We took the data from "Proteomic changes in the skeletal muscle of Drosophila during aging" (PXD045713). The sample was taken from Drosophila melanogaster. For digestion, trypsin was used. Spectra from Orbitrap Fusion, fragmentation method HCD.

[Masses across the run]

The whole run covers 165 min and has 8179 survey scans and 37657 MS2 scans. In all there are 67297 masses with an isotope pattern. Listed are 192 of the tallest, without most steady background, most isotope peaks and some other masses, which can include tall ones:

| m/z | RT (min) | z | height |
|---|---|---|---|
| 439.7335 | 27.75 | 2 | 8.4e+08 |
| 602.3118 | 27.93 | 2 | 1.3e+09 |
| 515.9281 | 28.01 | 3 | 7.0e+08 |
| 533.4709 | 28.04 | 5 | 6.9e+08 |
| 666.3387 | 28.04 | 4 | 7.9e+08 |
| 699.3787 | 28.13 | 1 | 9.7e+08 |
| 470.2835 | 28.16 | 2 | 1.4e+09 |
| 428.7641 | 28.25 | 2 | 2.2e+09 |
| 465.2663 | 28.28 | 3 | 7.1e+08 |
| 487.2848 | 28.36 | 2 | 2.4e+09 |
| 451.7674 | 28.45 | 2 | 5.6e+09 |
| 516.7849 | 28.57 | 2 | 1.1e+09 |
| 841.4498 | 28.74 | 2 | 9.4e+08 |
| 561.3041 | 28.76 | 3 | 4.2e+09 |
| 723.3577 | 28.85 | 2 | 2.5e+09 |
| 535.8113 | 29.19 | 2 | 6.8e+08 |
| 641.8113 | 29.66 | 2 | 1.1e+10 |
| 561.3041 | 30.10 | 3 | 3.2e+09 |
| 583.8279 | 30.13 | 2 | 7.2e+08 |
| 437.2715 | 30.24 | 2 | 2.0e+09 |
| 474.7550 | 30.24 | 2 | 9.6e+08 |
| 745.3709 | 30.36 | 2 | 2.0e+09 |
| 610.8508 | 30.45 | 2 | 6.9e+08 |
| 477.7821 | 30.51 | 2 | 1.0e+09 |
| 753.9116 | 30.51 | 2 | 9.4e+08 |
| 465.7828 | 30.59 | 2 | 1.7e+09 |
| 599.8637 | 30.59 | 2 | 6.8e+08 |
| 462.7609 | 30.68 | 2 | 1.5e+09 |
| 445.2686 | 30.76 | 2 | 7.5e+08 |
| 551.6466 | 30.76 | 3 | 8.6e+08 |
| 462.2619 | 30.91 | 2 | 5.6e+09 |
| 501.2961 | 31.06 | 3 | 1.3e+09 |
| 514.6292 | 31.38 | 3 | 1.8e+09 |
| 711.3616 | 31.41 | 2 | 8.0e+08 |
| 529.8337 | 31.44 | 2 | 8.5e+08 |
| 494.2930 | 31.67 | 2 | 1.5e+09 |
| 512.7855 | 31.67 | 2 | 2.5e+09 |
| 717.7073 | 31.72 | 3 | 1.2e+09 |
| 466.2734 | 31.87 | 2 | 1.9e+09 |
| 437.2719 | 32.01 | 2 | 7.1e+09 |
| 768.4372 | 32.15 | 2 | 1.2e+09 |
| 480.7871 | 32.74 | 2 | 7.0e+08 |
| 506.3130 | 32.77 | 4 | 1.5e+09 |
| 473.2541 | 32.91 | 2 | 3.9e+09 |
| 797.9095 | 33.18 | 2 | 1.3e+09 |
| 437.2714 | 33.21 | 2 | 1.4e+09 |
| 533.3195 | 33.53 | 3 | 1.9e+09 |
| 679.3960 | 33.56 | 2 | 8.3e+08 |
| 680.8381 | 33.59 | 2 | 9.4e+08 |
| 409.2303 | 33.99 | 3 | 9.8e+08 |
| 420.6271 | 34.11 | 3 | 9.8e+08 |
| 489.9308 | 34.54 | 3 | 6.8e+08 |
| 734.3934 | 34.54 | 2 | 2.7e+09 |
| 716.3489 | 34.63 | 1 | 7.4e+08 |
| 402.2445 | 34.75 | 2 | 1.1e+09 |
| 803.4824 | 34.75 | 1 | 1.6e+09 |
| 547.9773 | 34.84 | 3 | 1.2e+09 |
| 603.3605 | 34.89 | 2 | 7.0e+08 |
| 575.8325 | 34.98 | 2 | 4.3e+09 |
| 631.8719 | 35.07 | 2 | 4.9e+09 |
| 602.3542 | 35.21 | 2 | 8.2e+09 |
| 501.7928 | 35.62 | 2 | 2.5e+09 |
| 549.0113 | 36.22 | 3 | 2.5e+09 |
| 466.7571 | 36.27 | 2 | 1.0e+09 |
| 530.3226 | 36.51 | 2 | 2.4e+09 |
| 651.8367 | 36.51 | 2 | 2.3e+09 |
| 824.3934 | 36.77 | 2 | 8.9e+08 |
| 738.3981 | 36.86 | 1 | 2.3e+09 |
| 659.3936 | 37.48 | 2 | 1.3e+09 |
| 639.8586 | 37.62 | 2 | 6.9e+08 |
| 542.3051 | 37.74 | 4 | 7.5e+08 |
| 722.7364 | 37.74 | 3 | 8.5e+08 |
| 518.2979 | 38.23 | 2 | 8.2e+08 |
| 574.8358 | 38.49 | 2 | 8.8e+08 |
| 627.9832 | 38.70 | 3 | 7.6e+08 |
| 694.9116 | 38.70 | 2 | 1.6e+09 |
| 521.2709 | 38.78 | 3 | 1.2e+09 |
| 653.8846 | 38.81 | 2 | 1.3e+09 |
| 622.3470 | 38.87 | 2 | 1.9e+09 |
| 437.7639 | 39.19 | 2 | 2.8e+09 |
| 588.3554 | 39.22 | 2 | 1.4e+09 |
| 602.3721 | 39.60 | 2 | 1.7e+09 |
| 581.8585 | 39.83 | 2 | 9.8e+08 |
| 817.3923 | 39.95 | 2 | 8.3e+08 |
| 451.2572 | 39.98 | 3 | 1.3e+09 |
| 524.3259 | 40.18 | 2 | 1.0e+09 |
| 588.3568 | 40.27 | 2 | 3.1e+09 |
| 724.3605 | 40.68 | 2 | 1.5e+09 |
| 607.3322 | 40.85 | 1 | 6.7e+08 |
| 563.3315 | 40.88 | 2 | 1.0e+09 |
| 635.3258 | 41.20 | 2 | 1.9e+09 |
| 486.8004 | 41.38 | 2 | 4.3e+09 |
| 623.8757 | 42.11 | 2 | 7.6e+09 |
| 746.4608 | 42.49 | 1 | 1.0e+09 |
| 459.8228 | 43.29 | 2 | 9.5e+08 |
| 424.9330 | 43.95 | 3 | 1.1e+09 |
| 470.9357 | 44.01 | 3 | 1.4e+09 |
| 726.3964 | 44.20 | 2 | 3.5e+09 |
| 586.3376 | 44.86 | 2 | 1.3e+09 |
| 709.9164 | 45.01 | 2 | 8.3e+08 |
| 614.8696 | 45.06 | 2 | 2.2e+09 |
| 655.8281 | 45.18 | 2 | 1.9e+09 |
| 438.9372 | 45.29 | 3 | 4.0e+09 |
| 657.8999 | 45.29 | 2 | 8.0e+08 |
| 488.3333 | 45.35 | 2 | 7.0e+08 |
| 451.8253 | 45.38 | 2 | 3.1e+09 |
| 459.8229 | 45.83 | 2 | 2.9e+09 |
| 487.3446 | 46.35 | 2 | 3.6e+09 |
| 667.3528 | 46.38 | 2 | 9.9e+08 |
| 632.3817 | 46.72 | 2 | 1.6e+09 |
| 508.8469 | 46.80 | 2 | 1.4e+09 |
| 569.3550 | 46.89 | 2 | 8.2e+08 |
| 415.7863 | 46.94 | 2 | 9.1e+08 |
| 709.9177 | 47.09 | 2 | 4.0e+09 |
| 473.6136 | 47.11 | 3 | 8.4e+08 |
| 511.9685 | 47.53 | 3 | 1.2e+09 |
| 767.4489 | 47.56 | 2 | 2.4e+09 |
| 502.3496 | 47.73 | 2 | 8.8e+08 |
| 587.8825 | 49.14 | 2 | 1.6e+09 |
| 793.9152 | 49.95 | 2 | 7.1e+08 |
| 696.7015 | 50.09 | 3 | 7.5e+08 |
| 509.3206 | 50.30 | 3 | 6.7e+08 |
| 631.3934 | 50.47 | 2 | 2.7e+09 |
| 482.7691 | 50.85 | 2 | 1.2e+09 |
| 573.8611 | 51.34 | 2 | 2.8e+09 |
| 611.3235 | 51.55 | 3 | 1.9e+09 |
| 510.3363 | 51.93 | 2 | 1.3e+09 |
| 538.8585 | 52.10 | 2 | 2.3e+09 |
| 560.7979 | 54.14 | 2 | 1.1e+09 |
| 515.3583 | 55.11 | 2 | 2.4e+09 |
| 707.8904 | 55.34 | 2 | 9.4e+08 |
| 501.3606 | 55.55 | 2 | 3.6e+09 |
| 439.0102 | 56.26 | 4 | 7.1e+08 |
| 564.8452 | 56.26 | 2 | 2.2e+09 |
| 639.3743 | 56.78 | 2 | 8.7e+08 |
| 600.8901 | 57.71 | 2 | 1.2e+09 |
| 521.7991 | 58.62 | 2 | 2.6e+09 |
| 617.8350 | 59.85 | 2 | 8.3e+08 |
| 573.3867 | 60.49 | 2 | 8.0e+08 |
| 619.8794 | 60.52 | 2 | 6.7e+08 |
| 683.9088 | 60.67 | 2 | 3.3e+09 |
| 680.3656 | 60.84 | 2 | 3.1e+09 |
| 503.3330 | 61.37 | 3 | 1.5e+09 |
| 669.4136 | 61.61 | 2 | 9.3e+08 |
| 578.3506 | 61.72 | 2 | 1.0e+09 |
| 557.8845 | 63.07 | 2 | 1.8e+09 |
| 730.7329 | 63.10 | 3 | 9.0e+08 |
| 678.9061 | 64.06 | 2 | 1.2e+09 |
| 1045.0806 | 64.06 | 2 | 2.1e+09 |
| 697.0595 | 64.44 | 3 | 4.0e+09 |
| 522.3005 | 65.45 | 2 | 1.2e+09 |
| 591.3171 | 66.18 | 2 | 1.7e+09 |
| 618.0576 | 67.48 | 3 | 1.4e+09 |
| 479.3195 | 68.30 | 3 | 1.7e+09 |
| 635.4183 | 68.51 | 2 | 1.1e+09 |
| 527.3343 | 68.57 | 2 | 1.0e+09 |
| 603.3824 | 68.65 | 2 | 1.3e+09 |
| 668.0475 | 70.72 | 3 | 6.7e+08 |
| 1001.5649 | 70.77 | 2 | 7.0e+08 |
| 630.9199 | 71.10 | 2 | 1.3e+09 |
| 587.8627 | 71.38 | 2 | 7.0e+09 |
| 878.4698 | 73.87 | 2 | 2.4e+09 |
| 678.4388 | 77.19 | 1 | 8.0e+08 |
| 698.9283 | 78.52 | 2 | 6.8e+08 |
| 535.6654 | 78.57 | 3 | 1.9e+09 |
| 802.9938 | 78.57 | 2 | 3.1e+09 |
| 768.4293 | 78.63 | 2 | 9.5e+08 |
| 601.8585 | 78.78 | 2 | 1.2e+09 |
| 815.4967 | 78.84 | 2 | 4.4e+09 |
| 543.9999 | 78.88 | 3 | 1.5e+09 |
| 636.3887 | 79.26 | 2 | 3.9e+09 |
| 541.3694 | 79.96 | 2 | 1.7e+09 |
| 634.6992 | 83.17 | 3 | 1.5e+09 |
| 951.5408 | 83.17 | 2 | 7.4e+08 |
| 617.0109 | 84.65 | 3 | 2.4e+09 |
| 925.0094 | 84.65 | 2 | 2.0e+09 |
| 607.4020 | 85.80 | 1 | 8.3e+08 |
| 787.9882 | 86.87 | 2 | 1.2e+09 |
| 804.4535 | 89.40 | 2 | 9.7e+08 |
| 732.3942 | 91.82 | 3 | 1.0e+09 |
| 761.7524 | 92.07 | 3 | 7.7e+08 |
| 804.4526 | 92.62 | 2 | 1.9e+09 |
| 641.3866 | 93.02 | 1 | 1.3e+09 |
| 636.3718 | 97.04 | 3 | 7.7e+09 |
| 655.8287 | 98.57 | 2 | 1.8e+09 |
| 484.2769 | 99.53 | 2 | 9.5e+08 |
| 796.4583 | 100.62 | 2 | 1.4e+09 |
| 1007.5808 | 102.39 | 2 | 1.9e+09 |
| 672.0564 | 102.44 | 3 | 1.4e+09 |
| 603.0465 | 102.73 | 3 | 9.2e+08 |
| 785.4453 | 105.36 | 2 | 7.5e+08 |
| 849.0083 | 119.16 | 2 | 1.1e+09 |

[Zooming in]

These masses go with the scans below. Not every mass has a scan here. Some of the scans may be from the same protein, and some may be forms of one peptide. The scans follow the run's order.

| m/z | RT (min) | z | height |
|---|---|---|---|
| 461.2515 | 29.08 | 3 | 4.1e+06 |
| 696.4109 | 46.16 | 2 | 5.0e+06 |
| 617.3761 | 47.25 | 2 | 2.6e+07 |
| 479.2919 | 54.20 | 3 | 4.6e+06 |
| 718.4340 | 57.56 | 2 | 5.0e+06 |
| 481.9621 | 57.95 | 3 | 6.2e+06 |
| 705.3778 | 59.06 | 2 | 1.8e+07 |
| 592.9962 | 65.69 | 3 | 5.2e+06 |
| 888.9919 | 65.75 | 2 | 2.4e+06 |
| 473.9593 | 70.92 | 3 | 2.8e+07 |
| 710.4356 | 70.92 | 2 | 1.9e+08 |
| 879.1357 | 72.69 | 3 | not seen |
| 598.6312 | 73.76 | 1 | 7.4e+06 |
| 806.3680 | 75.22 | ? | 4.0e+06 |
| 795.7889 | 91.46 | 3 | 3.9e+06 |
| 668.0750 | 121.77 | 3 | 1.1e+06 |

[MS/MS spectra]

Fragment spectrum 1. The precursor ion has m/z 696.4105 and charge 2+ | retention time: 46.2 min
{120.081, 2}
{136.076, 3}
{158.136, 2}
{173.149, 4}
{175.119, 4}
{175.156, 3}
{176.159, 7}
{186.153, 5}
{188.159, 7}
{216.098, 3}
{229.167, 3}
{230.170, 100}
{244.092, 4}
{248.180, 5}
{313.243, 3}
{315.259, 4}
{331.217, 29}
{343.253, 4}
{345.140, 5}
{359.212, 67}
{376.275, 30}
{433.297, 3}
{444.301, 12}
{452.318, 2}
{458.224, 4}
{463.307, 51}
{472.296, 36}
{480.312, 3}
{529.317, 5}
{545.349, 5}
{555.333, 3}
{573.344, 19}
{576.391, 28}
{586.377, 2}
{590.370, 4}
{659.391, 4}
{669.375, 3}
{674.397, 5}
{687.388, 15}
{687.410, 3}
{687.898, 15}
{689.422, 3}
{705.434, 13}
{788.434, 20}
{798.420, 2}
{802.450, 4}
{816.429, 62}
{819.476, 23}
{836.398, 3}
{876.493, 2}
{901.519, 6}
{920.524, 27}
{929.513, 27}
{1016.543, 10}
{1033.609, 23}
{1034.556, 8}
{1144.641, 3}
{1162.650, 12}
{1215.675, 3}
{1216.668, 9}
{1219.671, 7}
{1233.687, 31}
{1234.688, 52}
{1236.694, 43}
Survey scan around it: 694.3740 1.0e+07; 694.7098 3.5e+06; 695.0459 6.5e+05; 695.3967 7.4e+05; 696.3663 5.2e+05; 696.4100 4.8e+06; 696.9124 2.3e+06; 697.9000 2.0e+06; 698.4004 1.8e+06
Peptide: (tmt)-ELTNEISK(tmt), very strong
Protein: Huntingtin interacting protein 1 (Hip1, Q8MQJ8)
Peak identities:
- internal TN, 216.10
- tag ion, 230.17
- internal NE, 244.09
- a1, 331.22
- internal TNE, 345.14
- b1, 359.21
- y1, 376.28
- a2, 444.30
- internal LTNE, 458.22
- y2, 463.31
- b2, 472.30
- a3, 545.35
- b3-H2O, 555.33
- b3, 573.34
- y3, 576.39
- a4, 659.39
- b4-H2O, 669.38
- b4, 687.39
- precursor-H2O++, 687.41
- precursor-NH3++, 687.90
- y4, 705.43
- a5, 788.43
- b5-H2O, 798.42
- y5-NH3, 802.45
- b5, 816.43
- y5, 819.48
- a6, 901.52
- y6, 920.52
- b6, 929.51
- b7, 1016.54
- y7, 1033.61

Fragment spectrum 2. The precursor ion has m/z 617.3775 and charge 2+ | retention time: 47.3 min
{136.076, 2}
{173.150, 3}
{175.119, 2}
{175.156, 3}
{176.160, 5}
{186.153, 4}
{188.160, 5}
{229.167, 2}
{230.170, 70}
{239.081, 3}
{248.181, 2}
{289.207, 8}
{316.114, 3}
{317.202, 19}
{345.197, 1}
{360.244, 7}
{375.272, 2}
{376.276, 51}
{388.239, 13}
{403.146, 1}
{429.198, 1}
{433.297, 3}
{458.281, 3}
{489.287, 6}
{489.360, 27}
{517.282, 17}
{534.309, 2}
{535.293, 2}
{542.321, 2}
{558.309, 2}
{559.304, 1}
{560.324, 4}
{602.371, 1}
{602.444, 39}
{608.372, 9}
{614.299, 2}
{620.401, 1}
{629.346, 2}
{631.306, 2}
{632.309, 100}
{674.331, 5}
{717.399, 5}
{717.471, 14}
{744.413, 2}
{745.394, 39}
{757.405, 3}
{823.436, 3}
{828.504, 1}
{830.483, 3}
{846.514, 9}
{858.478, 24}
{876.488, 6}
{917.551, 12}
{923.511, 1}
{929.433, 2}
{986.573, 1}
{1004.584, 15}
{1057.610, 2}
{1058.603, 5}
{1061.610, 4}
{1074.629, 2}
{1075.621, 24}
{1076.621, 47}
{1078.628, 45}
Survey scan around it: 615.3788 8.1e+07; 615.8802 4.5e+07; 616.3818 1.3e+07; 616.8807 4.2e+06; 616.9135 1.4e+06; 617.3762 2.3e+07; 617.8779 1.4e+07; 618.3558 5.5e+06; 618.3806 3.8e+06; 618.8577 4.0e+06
Peptide: (tmt)-SAEDIIK(tmt), very strong
Protein: GH04232p (CT16527, Q9VPZ5)
Peak identities:
- tag ion, 230.17
- a1, 289.21
- internal AED, 316.11
- b1, 317.20
- a2, 360.24
- y1, 376.28
- b2, 388.24
- internal AEDI, 429.20
- a3, 489.29
- y2, 489.36
- b3, 517.28
- y3, 602.44
- precursor-H2O++, 608.37
- b4-H2O, 614.30
- b4, 632.31
- a5, 717.40
- y4, 717.47
- b5, 745.39
- y5-H2O, 828.50
- a6, 830.48
- y5, 846.51
- b6, 858.48
- y6, 917.55

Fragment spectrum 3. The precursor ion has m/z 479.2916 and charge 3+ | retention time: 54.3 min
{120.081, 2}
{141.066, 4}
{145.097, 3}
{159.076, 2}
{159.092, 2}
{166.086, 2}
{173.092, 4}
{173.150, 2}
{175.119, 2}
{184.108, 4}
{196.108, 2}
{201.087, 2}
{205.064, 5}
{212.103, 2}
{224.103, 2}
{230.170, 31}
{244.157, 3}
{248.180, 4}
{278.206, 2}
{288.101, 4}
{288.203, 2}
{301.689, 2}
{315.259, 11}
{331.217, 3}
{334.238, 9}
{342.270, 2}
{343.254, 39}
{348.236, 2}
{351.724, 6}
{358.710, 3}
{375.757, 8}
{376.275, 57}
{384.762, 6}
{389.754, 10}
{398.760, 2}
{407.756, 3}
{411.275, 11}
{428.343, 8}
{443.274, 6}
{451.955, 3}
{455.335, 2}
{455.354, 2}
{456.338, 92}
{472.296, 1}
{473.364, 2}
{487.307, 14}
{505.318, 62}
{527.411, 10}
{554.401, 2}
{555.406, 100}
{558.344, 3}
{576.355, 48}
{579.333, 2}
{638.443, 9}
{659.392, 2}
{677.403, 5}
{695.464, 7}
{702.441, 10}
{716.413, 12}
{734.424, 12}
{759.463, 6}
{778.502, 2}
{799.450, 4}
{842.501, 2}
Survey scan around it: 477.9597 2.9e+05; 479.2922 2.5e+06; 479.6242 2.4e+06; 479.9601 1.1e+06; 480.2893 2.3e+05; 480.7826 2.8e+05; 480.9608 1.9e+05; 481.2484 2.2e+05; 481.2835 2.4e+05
Peptide: (tmt)-IIVM(ox)GTAEK(tmt), very strong
Protein: RE28319p (FipoQ, Q8IGU5)
Peak identities:
- internal GT-H2O, 141.07
- internal TA-CO, 145.10
- internal GT, 159.08
- internal TA, 173.09
- internal AE, 201.09
- internal M(ox)G, 205.06
- tag ion, 230.17
- y2-H2O++, 244.16
- a1, 315.26
- b1, 343.25
- y5-H2O++, 358.71
- y1, 376.28
- a2, 428.34
- b2, 456.34
- y2-H2O, 487.31
- y2, 505.32
- a3, 527.41
- b3, 555.41
- y3-H2O, 558.34
- y3, 576.36
- b4-CH4SO, 638.44
- y4-H2O, 659.39
- y4, 677.40
- b5-CH4SO, 695.46
- b4, 702.44
- y5-H2O, 716.41
- y5, 734.42
- b5, 759.46
- b6-H2O, 842.50

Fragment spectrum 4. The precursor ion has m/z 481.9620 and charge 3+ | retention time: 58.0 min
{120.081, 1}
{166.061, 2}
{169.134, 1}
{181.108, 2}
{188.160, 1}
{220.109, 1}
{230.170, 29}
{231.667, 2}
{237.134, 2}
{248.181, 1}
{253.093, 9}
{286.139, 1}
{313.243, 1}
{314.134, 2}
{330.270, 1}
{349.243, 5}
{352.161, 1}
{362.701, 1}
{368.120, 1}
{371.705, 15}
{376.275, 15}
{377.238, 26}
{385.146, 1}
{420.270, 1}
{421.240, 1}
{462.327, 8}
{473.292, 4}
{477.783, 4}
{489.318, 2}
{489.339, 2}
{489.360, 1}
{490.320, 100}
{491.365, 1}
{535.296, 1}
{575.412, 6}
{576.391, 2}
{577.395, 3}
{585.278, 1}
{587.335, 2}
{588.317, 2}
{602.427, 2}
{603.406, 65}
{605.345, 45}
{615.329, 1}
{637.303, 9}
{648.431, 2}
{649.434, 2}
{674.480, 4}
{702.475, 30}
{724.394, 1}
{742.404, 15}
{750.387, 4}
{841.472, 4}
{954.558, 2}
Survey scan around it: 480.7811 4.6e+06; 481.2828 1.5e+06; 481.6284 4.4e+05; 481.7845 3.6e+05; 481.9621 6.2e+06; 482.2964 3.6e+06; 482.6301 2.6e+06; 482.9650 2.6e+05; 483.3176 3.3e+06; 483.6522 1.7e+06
Peptide: (tmt)-FIIVHDNK(tmt), very strong
Protein: Probable trafficking protein particle complex subunit 2 (Trs20, Q9VUZ1)
Peak identities:
- imm. F, 120.08
- tag ion, 230.17
- internal VH, 237.13
- internal HD, 253.09
- a1, 349.24
- internal VHD, 352.16
- y4-H2O++, 362.70
- y4++, 371.71
- y1, 376.28
- b1, 377.24
- b5++, 420.27
- y5++, 421.24
- a2, 462.33
- y2-NH3, 473.29
- b6++, 477.78
- b2, 490.32
- a3, 575.41
- y3-H2O, 587.34
- y3-NH3, 588.32
- b3, 603.41
- y3, 605.35
- a4, 674.48
- b4, 702.48
- y4-H2O, 724.39
- y4, 742.40
- y5, 841.47
- b6, 954.56

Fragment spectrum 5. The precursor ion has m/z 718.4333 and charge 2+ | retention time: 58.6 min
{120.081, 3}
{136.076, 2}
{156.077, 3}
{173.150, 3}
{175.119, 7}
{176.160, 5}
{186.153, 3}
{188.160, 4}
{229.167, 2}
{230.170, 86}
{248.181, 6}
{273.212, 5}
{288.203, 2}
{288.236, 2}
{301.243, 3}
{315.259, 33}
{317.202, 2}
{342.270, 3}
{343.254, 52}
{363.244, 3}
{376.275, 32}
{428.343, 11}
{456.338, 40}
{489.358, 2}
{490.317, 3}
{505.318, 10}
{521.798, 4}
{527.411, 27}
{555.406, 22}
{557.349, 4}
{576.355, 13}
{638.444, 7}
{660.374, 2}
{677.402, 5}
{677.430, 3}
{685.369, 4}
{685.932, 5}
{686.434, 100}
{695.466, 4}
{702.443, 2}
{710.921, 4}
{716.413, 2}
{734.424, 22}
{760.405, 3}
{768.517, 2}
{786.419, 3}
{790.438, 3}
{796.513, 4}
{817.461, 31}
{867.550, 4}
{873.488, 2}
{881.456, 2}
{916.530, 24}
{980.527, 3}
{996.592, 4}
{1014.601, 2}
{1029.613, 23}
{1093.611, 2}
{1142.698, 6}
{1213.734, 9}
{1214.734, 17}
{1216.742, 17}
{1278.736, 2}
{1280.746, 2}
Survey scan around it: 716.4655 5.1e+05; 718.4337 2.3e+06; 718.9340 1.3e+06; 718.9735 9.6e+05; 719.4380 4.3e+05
The same neutral mass as scan 3, at another charge, but 4 min later. Recurring here: that scan's b2, b3, b4, y1, y2, y3, y4 and y5.
Peptide: (tmt)-IIVM(ox)GTAEK(tmt), very strong
Protein: RE28319p (FipoQ, Q8IGU5)
Peak identities:
- tag ion, 230.17
- a1, 315.26
- b1, 343.25
- y1, 376.28
- a2, 428.34
- b2, 456.34
- y2, 505.32
- a3, 527.41
- b3, 555.41
- y3, 576.36
- b4-CH4SO, 638.44
- y4-NH3, 660.37
- y4, 677.40
- precursor-CH4SO++, 686.43
- b5-CH4SO, 695.47
- b4, 702.44
- y5-H2O, 716.41
- y5, 734.42
- b6-CH4SO, 796.51
- y6-CH4SO, 817.46
- b7-CH4SO, 867.55
- y6, 881.46
- y7-CH4SO, 916.53
- y7, 980.53
- b8-CH4SO, 996.59
- y8-CH4SO, 1029.61
- y8, 1093.61

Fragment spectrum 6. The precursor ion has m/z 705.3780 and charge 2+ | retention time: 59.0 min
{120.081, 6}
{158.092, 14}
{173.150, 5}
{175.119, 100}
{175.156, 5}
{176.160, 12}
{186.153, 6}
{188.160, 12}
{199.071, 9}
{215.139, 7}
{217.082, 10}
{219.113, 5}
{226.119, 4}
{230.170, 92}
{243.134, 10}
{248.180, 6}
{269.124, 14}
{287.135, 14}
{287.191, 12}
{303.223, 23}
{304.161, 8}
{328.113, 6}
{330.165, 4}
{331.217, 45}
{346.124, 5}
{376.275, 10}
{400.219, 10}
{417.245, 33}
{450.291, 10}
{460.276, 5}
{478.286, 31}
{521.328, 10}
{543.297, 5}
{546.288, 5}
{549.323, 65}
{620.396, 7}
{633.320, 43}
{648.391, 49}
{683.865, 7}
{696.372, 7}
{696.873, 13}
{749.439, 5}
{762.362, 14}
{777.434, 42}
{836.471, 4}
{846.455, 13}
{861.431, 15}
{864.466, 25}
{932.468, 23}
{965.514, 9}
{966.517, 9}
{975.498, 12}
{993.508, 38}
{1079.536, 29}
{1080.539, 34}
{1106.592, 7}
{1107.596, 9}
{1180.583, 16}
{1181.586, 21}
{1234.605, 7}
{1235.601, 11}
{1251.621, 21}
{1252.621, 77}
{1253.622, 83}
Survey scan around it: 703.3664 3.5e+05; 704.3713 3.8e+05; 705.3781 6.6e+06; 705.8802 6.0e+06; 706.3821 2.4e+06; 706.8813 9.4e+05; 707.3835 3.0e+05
Peptide: (tmt)-TFAVESELER, very strong
Protein: RAC serine/threonine-protein kinase (Akt, Q8INB9)
Peak identities:
- imm. F, 120.08
- y1-NH3, 158.09
- y1, 175.12
- internal ES-H2O, 199.07
- internal EL-CO, 215.14
- internal ES, 217.08
- internal FA, 219.11
- tag ion, 230.17
- internal EL, 243.13
- y2-NH3, 287.14
- a1, 303.22
- y2, 304.16
- internal ESE-H2O, 328.11
- internal SEL, 330.17
- b1, 331.22
- internal ESE, 346.12
- y3-NH3, 400.22
- y3, 417.25
- a2, 450.29
- b2-H2O, 460.28
- b2, 478.29
- a3, 521.33
- y4, 546.29
- b3, 549.32
- a4, 620.40
- y5, 633.32
- b4, 648.39
- precursor-H2O++, 696.37
- a5, 749.44
- y6, 762.36
- b5, 777.43
- a6, 836.47
- b6-H2O, 846.46
- y7, 861.43
- b6, 864.47
- y8, 932.47
- a7, 965.51
- a7 13C, 966.52
- b7-H2O, 975.50
- b7, 993.51
- y9, 1079.54
- y9 13C, 1080.54
- b8, 1106.59
- b8 13C, 1107.60

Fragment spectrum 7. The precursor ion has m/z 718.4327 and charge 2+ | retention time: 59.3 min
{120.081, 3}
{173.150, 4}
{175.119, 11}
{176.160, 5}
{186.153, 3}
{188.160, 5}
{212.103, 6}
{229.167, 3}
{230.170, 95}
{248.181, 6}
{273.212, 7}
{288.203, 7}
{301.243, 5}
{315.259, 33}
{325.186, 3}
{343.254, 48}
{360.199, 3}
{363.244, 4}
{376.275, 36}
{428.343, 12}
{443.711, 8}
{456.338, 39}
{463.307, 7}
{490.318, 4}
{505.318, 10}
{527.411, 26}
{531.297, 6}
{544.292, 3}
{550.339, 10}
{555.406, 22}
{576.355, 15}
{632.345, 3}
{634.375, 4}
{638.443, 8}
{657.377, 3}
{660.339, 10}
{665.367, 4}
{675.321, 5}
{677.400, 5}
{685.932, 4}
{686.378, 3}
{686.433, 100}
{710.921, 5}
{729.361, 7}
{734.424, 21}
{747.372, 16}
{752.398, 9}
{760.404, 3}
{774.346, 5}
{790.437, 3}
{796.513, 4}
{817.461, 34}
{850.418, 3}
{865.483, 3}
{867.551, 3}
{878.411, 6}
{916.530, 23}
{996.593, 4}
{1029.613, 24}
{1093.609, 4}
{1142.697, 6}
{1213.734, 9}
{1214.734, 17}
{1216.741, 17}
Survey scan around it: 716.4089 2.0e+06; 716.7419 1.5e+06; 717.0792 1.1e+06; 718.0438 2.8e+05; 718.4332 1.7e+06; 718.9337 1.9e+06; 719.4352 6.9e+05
The same precursor as scan 5. Shared peaks include scan 5's b2, b3, y1, y2, y3, y4, y5 and y8.
Peptide: (tmt)-IIVM(ox)GTAEK(tmt), very strong
Protein: RE28319p (FipoQ, Q8IGU5)
Peak identities:
- tag ion, 230.17
- a1, 315.26
- b1, 343.25
- y1, 376.28
- a2, 428.34
- b2, 456.34
- y2, 505.32
- a3, 527.41
- b3, 555.41
- y3, 576.36
- b4-CH4SO, 638.44
- y4, 677.40
- precursor-CH4SO++, 686.43
- y5, 734.42
- b6-CH4SO, 796.51
- y6-CH4SO, 817.46
- b7-CH4SO, 867.55
- y7-CH4SO, 916.53
- b8-CH4SO, 996.59
- y8-CH4SO, 1029.61
- y8, 1093.61

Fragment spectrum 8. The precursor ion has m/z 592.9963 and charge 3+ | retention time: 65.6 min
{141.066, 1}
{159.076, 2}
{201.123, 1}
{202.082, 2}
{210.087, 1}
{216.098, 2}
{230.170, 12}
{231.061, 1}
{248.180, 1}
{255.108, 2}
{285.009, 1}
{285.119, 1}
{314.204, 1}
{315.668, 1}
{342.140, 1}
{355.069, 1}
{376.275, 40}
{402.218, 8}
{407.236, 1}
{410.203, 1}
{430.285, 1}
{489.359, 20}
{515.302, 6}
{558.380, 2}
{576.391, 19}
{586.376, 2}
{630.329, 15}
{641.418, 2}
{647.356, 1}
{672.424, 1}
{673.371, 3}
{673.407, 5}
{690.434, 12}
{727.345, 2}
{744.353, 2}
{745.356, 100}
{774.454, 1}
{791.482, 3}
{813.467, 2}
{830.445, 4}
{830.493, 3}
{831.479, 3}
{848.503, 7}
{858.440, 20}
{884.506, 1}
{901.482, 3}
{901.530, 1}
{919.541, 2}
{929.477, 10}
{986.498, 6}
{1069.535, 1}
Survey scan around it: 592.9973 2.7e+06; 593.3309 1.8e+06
Peptide: (tmt)-GDLDDLAGTNSLK(tmt), very strong
Protein: Eukaryotic translation initiation factor 4E-binding protein Mextli (mxt, Q9VR35)
Peak identities:
- internal GT-H2O, 141.07
- internal GT, 159.08
- internal SL, 201.12
- internal NS, 202.08
- internal TN, 216.10
- tag ion, 230.17
- internal DD, 231.06
- y1, 376.28
- b2, 402.22
- y2, 489.36
- b3, 515.30
- y3-H2O, 558.38
- y3, 576.39
- b4, 630.33
- y4-H2O, 672.42
- y4-NH3, 673.41
- y4, 690.43
- b5-H2O, 727.35
- b5, 745.36
- y5-NH3, 774.45
- y5, 791.48
- a6, 830.45
- y6-H2O, 830.49
- y6-NH3, 831.48
- y6, 848.50
- b6, 858.44
- a7, 901.48
- y7-H2O, 901.53
- y7, 919.54
- b7, 929.48
- b8, 986.50
- b9-H2O, 1069.54

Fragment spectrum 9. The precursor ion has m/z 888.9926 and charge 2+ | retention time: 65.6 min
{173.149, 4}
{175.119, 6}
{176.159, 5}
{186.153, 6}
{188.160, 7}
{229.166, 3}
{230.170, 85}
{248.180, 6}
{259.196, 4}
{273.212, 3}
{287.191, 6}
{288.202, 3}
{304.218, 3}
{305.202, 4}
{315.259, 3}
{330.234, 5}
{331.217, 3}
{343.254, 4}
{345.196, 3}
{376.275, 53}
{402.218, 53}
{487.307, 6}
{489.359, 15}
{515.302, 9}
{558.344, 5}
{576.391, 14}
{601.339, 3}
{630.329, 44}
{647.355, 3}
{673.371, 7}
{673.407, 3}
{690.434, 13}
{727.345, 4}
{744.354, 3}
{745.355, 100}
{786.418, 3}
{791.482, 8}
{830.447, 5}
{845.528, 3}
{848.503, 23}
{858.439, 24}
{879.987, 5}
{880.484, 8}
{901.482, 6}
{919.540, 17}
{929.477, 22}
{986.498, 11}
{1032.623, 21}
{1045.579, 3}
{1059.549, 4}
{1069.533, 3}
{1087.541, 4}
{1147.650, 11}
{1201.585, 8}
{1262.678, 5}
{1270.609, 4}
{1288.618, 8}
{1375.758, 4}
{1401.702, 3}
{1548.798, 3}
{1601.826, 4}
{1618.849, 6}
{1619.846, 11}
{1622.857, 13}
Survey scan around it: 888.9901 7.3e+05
Same neutral mass as scan 8, at another charge and at about the same time. Shared peaks include scan 8's b8, y1, y2, y3, y4, y5, y6 and y7.
Peptide: (tmt)-GDLDDLAGTNSLK(tmt), very strong
Protein: Eukaryotic translation initiation factor 4E-binding protein Mextli (mxt, Q9VR35)
Peak identities:
- tag ion, 230.17
- a1, 259.20
- b1, 287.19
- y1, 376.28
- b2, 402.22
- a3, 487.31
- y2, 489.36
- b3, 515.30
- y3, 576.39
- b4, 630.33
- y4-NH3, 673.41
- y4, 690.43
- b5-H2O, 727.35
- b5, 745.36
- y5, 791.48
- a6, 830.45
- y6, 848.50
- b6, 858.44
- precursor-H2O++, 879.99
- precursor-NH3++, 880.48
- a7, 901.48
- y7, 919.54
- b7, 929.48
- b8, 986.50
- y8, 1032.62
- a9, 1059.55
- b9-H2O, 1069.53
- b9, 1087.54
- y9, 1147.65
- b10, 1201.59
- y10, 1262.68
- b11-H2O, 1270.61
- b11, 1288.62
- y11, 1375.76
- b12, 1401.70

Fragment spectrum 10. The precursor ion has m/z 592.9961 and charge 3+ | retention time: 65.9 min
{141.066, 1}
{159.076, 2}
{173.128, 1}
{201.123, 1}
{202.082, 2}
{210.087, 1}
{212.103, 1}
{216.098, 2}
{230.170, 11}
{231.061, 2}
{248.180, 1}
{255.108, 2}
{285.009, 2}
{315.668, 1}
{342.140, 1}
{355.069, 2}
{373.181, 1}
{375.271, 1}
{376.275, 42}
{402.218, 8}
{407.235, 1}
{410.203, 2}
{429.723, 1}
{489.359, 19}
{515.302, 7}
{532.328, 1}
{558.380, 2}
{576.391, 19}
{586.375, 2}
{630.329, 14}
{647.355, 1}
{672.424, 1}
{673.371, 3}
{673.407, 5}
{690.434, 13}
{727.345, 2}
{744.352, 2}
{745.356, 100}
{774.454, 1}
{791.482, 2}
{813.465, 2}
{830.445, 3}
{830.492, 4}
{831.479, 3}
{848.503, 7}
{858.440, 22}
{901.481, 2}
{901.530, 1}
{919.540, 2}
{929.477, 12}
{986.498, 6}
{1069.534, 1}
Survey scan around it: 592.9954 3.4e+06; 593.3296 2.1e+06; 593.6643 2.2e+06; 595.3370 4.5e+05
The same precursor as scan 8 and at about the same time. The peaks in common include that scan's b8, y1, y2, y3, y4, y5, y6 and y7.
Peptide: (tmt)-GDLDDLAGTNSLK(tmt), very strong
Protein: Eukaryotic translation initiation factor 4E-binding protein Mextli (mxt, Q9VR35)
Peak identities:
- internal GT-H2O, 141.07
- internal GT, 159.08
- internal SL-CO, 173.13
- internal SL, 201.12
- internal NS, 202.08
- internal TN, 216.10
- tag ion, 230.17
- internal DD, 231.06
- y1, 376.28
- b2, 402.22
- y2, 489.36
- b3, 515.30
- y3-H2O, 558.38
- y3, 576.39
- b4, 630.33
- y4-H2O, 672.42
- y4-NH3, 673.41
- y4, 690.43
- b5-H2O, 727.35
- b5, 745.36
- y5-NH3, 774.45
- y5, 791.48
- a6, 830.45
- y6-H2O, 830.49
- y6-NH3, 831.48
- y6, 848.50
- b6, 858.44
- a7, 901.48
- y7-H2O, 901.53
- y7, 919.54
- b7, 929.48
- b8, 986.50
- b9-H2O, 1069.53

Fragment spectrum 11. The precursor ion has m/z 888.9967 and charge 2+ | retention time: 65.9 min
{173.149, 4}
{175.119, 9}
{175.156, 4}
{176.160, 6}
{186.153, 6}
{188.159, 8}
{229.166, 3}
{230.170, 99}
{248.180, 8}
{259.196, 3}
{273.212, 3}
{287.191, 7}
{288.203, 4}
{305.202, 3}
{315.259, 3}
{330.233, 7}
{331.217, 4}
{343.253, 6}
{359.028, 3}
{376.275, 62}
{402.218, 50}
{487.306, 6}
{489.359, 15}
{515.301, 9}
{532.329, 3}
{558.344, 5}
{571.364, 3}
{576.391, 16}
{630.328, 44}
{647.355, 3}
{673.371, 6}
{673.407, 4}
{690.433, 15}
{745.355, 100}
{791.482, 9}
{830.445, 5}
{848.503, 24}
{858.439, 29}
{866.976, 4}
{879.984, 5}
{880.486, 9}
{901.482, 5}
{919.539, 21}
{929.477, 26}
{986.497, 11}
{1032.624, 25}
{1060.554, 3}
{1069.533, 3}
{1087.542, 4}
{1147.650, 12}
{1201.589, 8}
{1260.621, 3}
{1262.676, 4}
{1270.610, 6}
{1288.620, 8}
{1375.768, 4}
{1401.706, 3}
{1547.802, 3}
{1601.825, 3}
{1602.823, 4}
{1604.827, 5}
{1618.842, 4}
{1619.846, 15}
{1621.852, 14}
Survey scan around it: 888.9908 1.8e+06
The same precursor as scan 9 and at about the same time. The peaks in common include scan 9's y4, y5, y6, y7, y8, y9, y10 and y11.
Peptide: (tmt)-GDLDDLAGTNSLK(tmt), strong
Protein: Eukaryotic translation initiation factor 4E-binding protein Mextli (mxt, Q9VR35)
Peak identities:
- tag ion, 230.17
- a1, 259.20
- b1, 287.19
- y1, 376.28
- b2, 402.22
- a3, 487.31
- y2, 489.36
- b3, 515.30
- y3, 576.39
- b4, 630.33
- y4-NH3, 673.41
- y4, 690.43
- b5, 745.36
- y5, 791.48
- a6, 830.45
- y6, 848.50
- b6, 858.44
- precursor-H2O++, 879.98
- precursor-H2O++ 13C, 880.49
- a7, 901.48
- y7, 919.54
- b7, 929.48
- b8, 986.50
- y8, 1032.62
- b9-H2O, 1069.53
- b9, 1087.54
- y9, 1147.65
- b10, 1201.59
- a11, 1260.62
- y10, 1262.68
- b11-H2O, 1270.61
- b11, 1288.62
- y11, 1375.77
- b12, 1401.71

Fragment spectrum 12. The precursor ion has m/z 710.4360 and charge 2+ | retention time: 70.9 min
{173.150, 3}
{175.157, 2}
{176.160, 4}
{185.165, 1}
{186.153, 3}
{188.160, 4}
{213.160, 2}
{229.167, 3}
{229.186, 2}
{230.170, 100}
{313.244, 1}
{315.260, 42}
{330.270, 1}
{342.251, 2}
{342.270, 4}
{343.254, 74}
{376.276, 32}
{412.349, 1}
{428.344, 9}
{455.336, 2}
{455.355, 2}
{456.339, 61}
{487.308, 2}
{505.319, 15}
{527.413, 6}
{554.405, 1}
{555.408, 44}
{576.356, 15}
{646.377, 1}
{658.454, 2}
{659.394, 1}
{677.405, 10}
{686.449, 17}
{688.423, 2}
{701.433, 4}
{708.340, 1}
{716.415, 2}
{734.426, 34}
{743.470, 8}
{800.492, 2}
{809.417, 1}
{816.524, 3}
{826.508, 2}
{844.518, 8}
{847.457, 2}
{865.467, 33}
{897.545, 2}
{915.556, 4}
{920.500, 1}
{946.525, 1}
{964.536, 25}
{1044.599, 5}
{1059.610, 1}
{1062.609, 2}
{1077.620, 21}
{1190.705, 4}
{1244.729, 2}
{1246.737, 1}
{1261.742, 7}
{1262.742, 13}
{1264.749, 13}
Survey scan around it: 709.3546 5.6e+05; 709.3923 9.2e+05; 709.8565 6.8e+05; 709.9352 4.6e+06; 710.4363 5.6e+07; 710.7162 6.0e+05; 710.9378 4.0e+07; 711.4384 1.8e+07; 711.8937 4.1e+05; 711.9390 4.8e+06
Compared with scan 7, this peptide measures about 15.99 Da lighter. Recurring here: scan 7's b1, b2, b3, y1, y2, y3, y4 and y5. Shifted by that mass: that scan's y8 to 1077.62.
Peptide: (tmt)-IIVMGTAEK(tmt), very strong
Protein: RE28319p (FipoQ, Q8IGU5)
Peak identities:
- internal IV-CO, 185.17
- internal IV, 213.16
- tag ion, 230.17
- a1, 315.26
- b1, 343.25
- y1, 376.28
- a2, 428.34
- b2, 456.34
- y2-H2O, 487.31
- y2, 505.32
- a3, 527.41
- b3, 555.41
- y3, 576.36
- a4, 658.45
- y4-H2O, 659.39
- y4, 677.41
- b4, 686.45
- precursor-H2O++, 701.43
- y5-H2O, 716.42
- y5, 734.43
- b5, 743.47
- a6, 816.52
- b6-H2O, 826.51
- b6, 844.52
- y6-H2O, 847.46
- y6, 865.47
- b7-H2O, 897.55
- b7, 915.56
- y7-H2O, 946.53
- y7, 964.54
- b8, 1044.60
- y8-H2O, 1059.61
- y8, 1077.62

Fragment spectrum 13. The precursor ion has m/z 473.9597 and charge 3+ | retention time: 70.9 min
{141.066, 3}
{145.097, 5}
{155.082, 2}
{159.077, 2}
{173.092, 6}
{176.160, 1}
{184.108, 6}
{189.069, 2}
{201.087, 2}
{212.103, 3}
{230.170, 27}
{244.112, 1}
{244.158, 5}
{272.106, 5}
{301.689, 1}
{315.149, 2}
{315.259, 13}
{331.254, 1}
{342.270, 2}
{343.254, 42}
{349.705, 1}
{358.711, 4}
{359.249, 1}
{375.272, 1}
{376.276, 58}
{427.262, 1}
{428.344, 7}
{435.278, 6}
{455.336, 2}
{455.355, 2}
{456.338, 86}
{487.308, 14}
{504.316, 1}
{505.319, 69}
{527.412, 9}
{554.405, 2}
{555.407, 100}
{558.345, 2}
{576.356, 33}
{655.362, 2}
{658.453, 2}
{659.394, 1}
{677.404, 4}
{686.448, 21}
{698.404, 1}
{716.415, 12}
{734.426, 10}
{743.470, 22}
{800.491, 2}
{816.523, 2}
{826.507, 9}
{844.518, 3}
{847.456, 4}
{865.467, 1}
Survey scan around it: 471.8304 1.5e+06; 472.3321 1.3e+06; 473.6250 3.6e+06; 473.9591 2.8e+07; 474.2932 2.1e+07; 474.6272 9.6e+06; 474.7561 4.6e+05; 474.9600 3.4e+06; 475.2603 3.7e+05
Same neutral mass as scan 12, at another charge and at about the same time. Recurring here: scan 12's b5, b6, y1, y2, y3, y4, y5 and y6.
Peptide: (tmt)-IIVMGTAEK(tmt), very strong
Protein: RE28319p (FipoQ, Q8IGU5)
Peak identities:
- internal GT-H2O, 141.07
- internal TA-CO, 145.10
- internal TA-H2O, 155.08
- internal GT, 159.08
- internal TA, 173.09
- internal MG, 189.07
- internal AE, 201.09
- tag ion, 230.17
- y2-H2O++, 244.16
- a1, 315.26
- b1, 343.25
- y5-H2O++, 358.71
- y1-NH3, 359.25
- y1, 376.28
- a2, 428.34
- b2, 456.34
- y2-H2O, 487.31
- y2, 505.32
- a3, 527.41
- b3, 555.41
- y3-H2O, 558.35
- y3, 576.36
- a4, 658.45
- y4-H2O, 659.39
- y4, 677.40
- b4, 686.45
- y5-H2O, 716.42
- y5, 734.43
- b5, 743.47
- a6, 816.52
- b6-H2O, 826.51
- b6, 844.52
- y6-H2O, 847.46
- y6, 865.47

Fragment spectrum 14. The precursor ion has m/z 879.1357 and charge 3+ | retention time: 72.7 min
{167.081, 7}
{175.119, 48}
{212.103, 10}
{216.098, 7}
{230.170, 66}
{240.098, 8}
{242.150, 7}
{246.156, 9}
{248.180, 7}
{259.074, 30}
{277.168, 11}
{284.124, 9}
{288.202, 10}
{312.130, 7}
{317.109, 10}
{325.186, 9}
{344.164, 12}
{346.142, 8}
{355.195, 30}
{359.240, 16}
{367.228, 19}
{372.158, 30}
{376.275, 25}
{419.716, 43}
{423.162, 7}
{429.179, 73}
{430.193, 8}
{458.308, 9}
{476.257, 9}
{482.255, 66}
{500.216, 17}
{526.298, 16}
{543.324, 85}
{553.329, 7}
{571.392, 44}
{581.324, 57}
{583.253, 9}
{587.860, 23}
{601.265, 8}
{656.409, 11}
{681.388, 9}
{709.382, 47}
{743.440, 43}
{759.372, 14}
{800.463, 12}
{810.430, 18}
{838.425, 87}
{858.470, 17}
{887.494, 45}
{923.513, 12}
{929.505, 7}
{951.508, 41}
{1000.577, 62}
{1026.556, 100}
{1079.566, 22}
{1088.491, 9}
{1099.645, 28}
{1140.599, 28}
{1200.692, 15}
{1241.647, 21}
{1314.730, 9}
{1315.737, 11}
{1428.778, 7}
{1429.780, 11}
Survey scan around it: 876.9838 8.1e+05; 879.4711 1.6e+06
Peptide: (tmt)-HDVQELQQNNTVLSNDLVLAR, very strong
Protein: Huntingtin interacting protein 1 (Hip1, Q8MQJ8)
Peak identities:
- y1, 175.12
- internal NT, 216.10
- tag ion, 230.17
- internal LQ, 242.15
- y2, 246.16
- internal SND, 317.11
- b4++, 355.20
- y3, 359.24
- b1, 367.23
- b5++, 419.72
- internal LSND, 430.19
- y4, 458.31
- b6++, 476.26
- b2, 482.26
- a3, 553.33
- y5, 571.39
- b3, 581.32
- a4, 681.39
- b4, 709.38
- y7, 800.46
- a5, 810.43
- b5, 838.43
- y8, 887.49
- a6, 923.51
- b6, 951.51
- y9, 1000.58
- b7, 1079.57
- y10, 1099.65
- y11, 1200.69
- y12, 1314.73
- y12 13C, 1315.74
- y13, 1428.78
- y13 13C, 1429.78

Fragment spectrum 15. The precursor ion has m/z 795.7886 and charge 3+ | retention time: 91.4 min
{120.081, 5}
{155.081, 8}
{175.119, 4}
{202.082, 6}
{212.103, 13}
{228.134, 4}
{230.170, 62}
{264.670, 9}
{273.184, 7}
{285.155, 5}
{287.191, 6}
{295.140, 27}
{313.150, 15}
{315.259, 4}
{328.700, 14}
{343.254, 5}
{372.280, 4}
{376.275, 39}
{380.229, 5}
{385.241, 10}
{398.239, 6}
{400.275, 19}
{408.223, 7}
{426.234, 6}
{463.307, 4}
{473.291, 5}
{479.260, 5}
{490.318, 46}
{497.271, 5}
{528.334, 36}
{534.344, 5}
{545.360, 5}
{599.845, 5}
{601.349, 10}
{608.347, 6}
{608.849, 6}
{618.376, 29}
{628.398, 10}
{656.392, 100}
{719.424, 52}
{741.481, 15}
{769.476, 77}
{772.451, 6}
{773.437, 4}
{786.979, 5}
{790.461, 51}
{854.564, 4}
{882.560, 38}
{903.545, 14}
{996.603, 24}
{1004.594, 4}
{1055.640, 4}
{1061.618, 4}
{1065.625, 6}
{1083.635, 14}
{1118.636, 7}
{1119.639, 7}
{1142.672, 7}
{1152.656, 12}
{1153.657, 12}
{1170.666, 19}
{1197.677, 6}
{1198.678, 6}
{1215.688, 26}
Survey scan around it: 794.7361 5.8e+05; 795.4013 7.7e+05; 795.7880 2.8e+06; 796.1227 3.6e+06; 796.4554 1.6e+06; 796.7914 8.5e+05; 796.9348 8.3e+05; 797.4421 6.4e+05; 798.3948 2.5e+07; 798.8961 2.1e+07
Peptide: (tmt)-GLQQLLNSSPGGTLATQNK(tmt), very strong
Protein: Reduction in Cnn dots 1, isoform E (Rcd1, A0A0B4KF25)
Peak identities:
- internal PG, 155.08
- internal NS, 202.08
- internal PGG, 212.10
- internal LN, 228.13
- tag ion, 230.17
- b1, 287.19
- internal PGGT, 313.15
- a2, 372.28
- y1, 376.28
- b2, 400.28
- internal PGGTL, 426.23
- y2-NH3, 473.29
- y2, 490.32
- internal PGGTLA, 497.27
- b3, 528.33
- y3-NH3, 601.35
- y10++, 608.35
- y10++ 13C, 608.85
- y3, 618.38
- a4, 628.40
- b4, 656.39
- y4, 719.42
- a5, 741.48
- b5, 769.48
- y5-H2O, 772.45
- y5-NH3, 773.44
- y5, 790.46
- a6, 854.56
- b6, 882.56
- y6, 903.55
- b7, 996.60
- y7, 1004.59
- a8, 1055.64
- y8, 1061.62
- b8-H2O, 1065.63
- b8, 1083.64
- y9, 1118.64
- y9 13C, 1119.64
- a9, 1142.67
- b9-H2O, 1152.66
- b9-H2O 13C, 1153.66
- b9, 1170.67
- y10-H2O, 1197.68
- y10-H2O 13C, 1198.68
- y10, 1215.69

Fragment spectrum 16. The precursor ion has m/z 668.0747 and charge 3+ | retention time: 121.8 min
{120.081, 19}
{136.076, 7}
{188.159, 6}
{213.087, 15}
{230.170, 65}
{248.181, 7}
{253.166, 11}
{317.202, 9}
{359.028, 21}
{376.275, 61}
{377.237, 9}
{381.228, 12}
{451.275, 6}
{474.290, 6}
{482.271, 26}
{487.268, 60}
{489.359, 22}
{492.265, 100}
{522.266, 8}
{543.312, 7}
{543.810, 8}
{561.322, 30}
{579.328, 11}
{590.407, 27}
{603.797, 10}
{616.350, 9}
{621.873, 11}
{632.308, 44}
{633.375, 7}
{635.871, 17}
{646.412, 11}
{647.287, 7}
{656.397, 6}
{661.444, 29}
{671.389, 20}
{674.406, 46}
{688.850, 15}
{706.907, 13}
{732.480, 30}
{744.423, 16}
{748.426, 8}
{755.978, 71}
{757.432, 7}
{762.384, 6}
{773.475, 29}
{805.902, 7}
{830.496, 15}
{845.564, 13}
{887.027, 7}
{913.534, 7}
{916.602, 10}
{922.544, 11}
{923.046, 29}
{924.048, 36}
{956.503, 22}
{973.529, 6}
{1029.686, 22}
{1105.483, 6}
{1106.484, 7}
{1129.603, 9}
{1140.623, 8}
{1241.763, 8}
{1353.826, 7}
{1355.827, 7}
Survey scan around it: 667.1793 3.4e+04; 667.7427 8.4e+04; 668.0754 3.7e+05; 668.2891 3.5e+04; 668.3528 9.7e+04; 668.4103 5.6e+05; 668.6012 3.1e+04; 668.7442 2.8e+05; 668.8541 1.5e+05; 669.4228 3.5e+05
Peptide: (tmt)-FDIRPDLALAATLK(tmt), very strong
Protein: Neuroligin 1, isoform D (Nlg1, Q9VIC7)
Peak identities:
- imm. F, 120.08
- internal PD, 213.09
- tag ion, 230.17
- y1, 376.28
- b1, 377.24
- b4++, 381.23
- internal DIRP, 482.27
- b6++, 487.27
- y2, 489.36
- b2, 492.27
- b7++, 543.81
- b8++, 579.33
- y3, 590.41
- b9++, 635.87
- y4, 661.44
- b10++, 671.39
- b11++, 706.91
- y5, 732.48
- b4-NH3, 744.42
- b12-H2O++, 748.43
- y12++, 755.98
- b12++, 757.43
- y6, 845.56
- y7, 916.60
- b6-NH3, 956.50
- b6, 973.53
- y8, 1029.69
- b8-NH3, 1140.62
- y10, 1241.76

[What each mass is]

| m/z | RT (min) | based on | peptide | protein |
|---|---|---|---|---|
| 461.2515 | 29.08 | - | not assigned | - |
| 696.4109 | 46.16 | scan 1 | (tmt)-ELTNEISK(tmt) | Hip1 |
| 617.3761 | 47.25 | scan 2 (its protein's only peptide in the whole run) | (tmt)-SAEDIIK(tmt) | GH04232p (Q9VPZ5) (rests on one peptide) |
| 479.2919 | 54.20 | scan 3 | (tmt)-IIVM(ox)GTAEK(tmt) | FipoQ |
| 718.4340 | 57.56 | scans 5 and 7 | (tmt)-IIVM(ox)GTAEK(tmt) | FipoQ |
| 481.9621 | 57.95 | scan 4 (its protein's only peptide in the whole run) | (tmt)-FIIVHDNK(tmt) | Trs20 (rests on one peptide) |
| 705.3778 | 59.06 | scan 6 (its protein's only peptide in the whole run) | (tmt)-TFAVESELER | Akt (rests on one peptide) |
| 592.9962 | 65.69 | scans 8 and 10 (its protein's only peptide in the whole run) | (tmt)-GDLDDLAGTNSLK(tmt) | mxt (rests on one peptide) |
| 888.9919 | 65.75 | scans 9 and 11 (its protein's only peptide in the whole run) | (tmt)-GDLDDLAGTNSLK(tmt) | mxt (rests on one peptide) |
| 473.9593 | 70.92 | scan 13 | (tmt)-IIVMGTAEK(tmt) | FipoQ |
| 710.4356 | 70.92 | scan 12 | (tmt)-IIVMGTAEK(tmt) | FipoQ |
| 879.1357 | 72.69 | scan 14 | (tmt)-HDVQELQQNNTVLSNDLVLAR | Hip1 |
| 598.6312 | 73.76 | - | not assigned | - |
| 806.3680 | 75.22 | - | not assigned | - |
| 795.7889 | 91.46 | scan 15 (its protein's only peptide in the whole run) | (tmt)-GLQQLLNSSPGGTLATQNK(tmt) | Rcd1 (rests on one peptide) |
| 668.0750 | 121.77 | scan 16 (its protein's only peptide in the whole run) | (tmt)-FDIRPDLALAATLK(tmt) | Nlg1 (rests on one peptide) |

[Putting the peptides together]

- Scans 1 and 14: 2 peptides of Huntingtin interacting protein 1 (Hip1, Q8MQJ8). These scans cover residues 352-372 and 457-464 of its 1124 residues.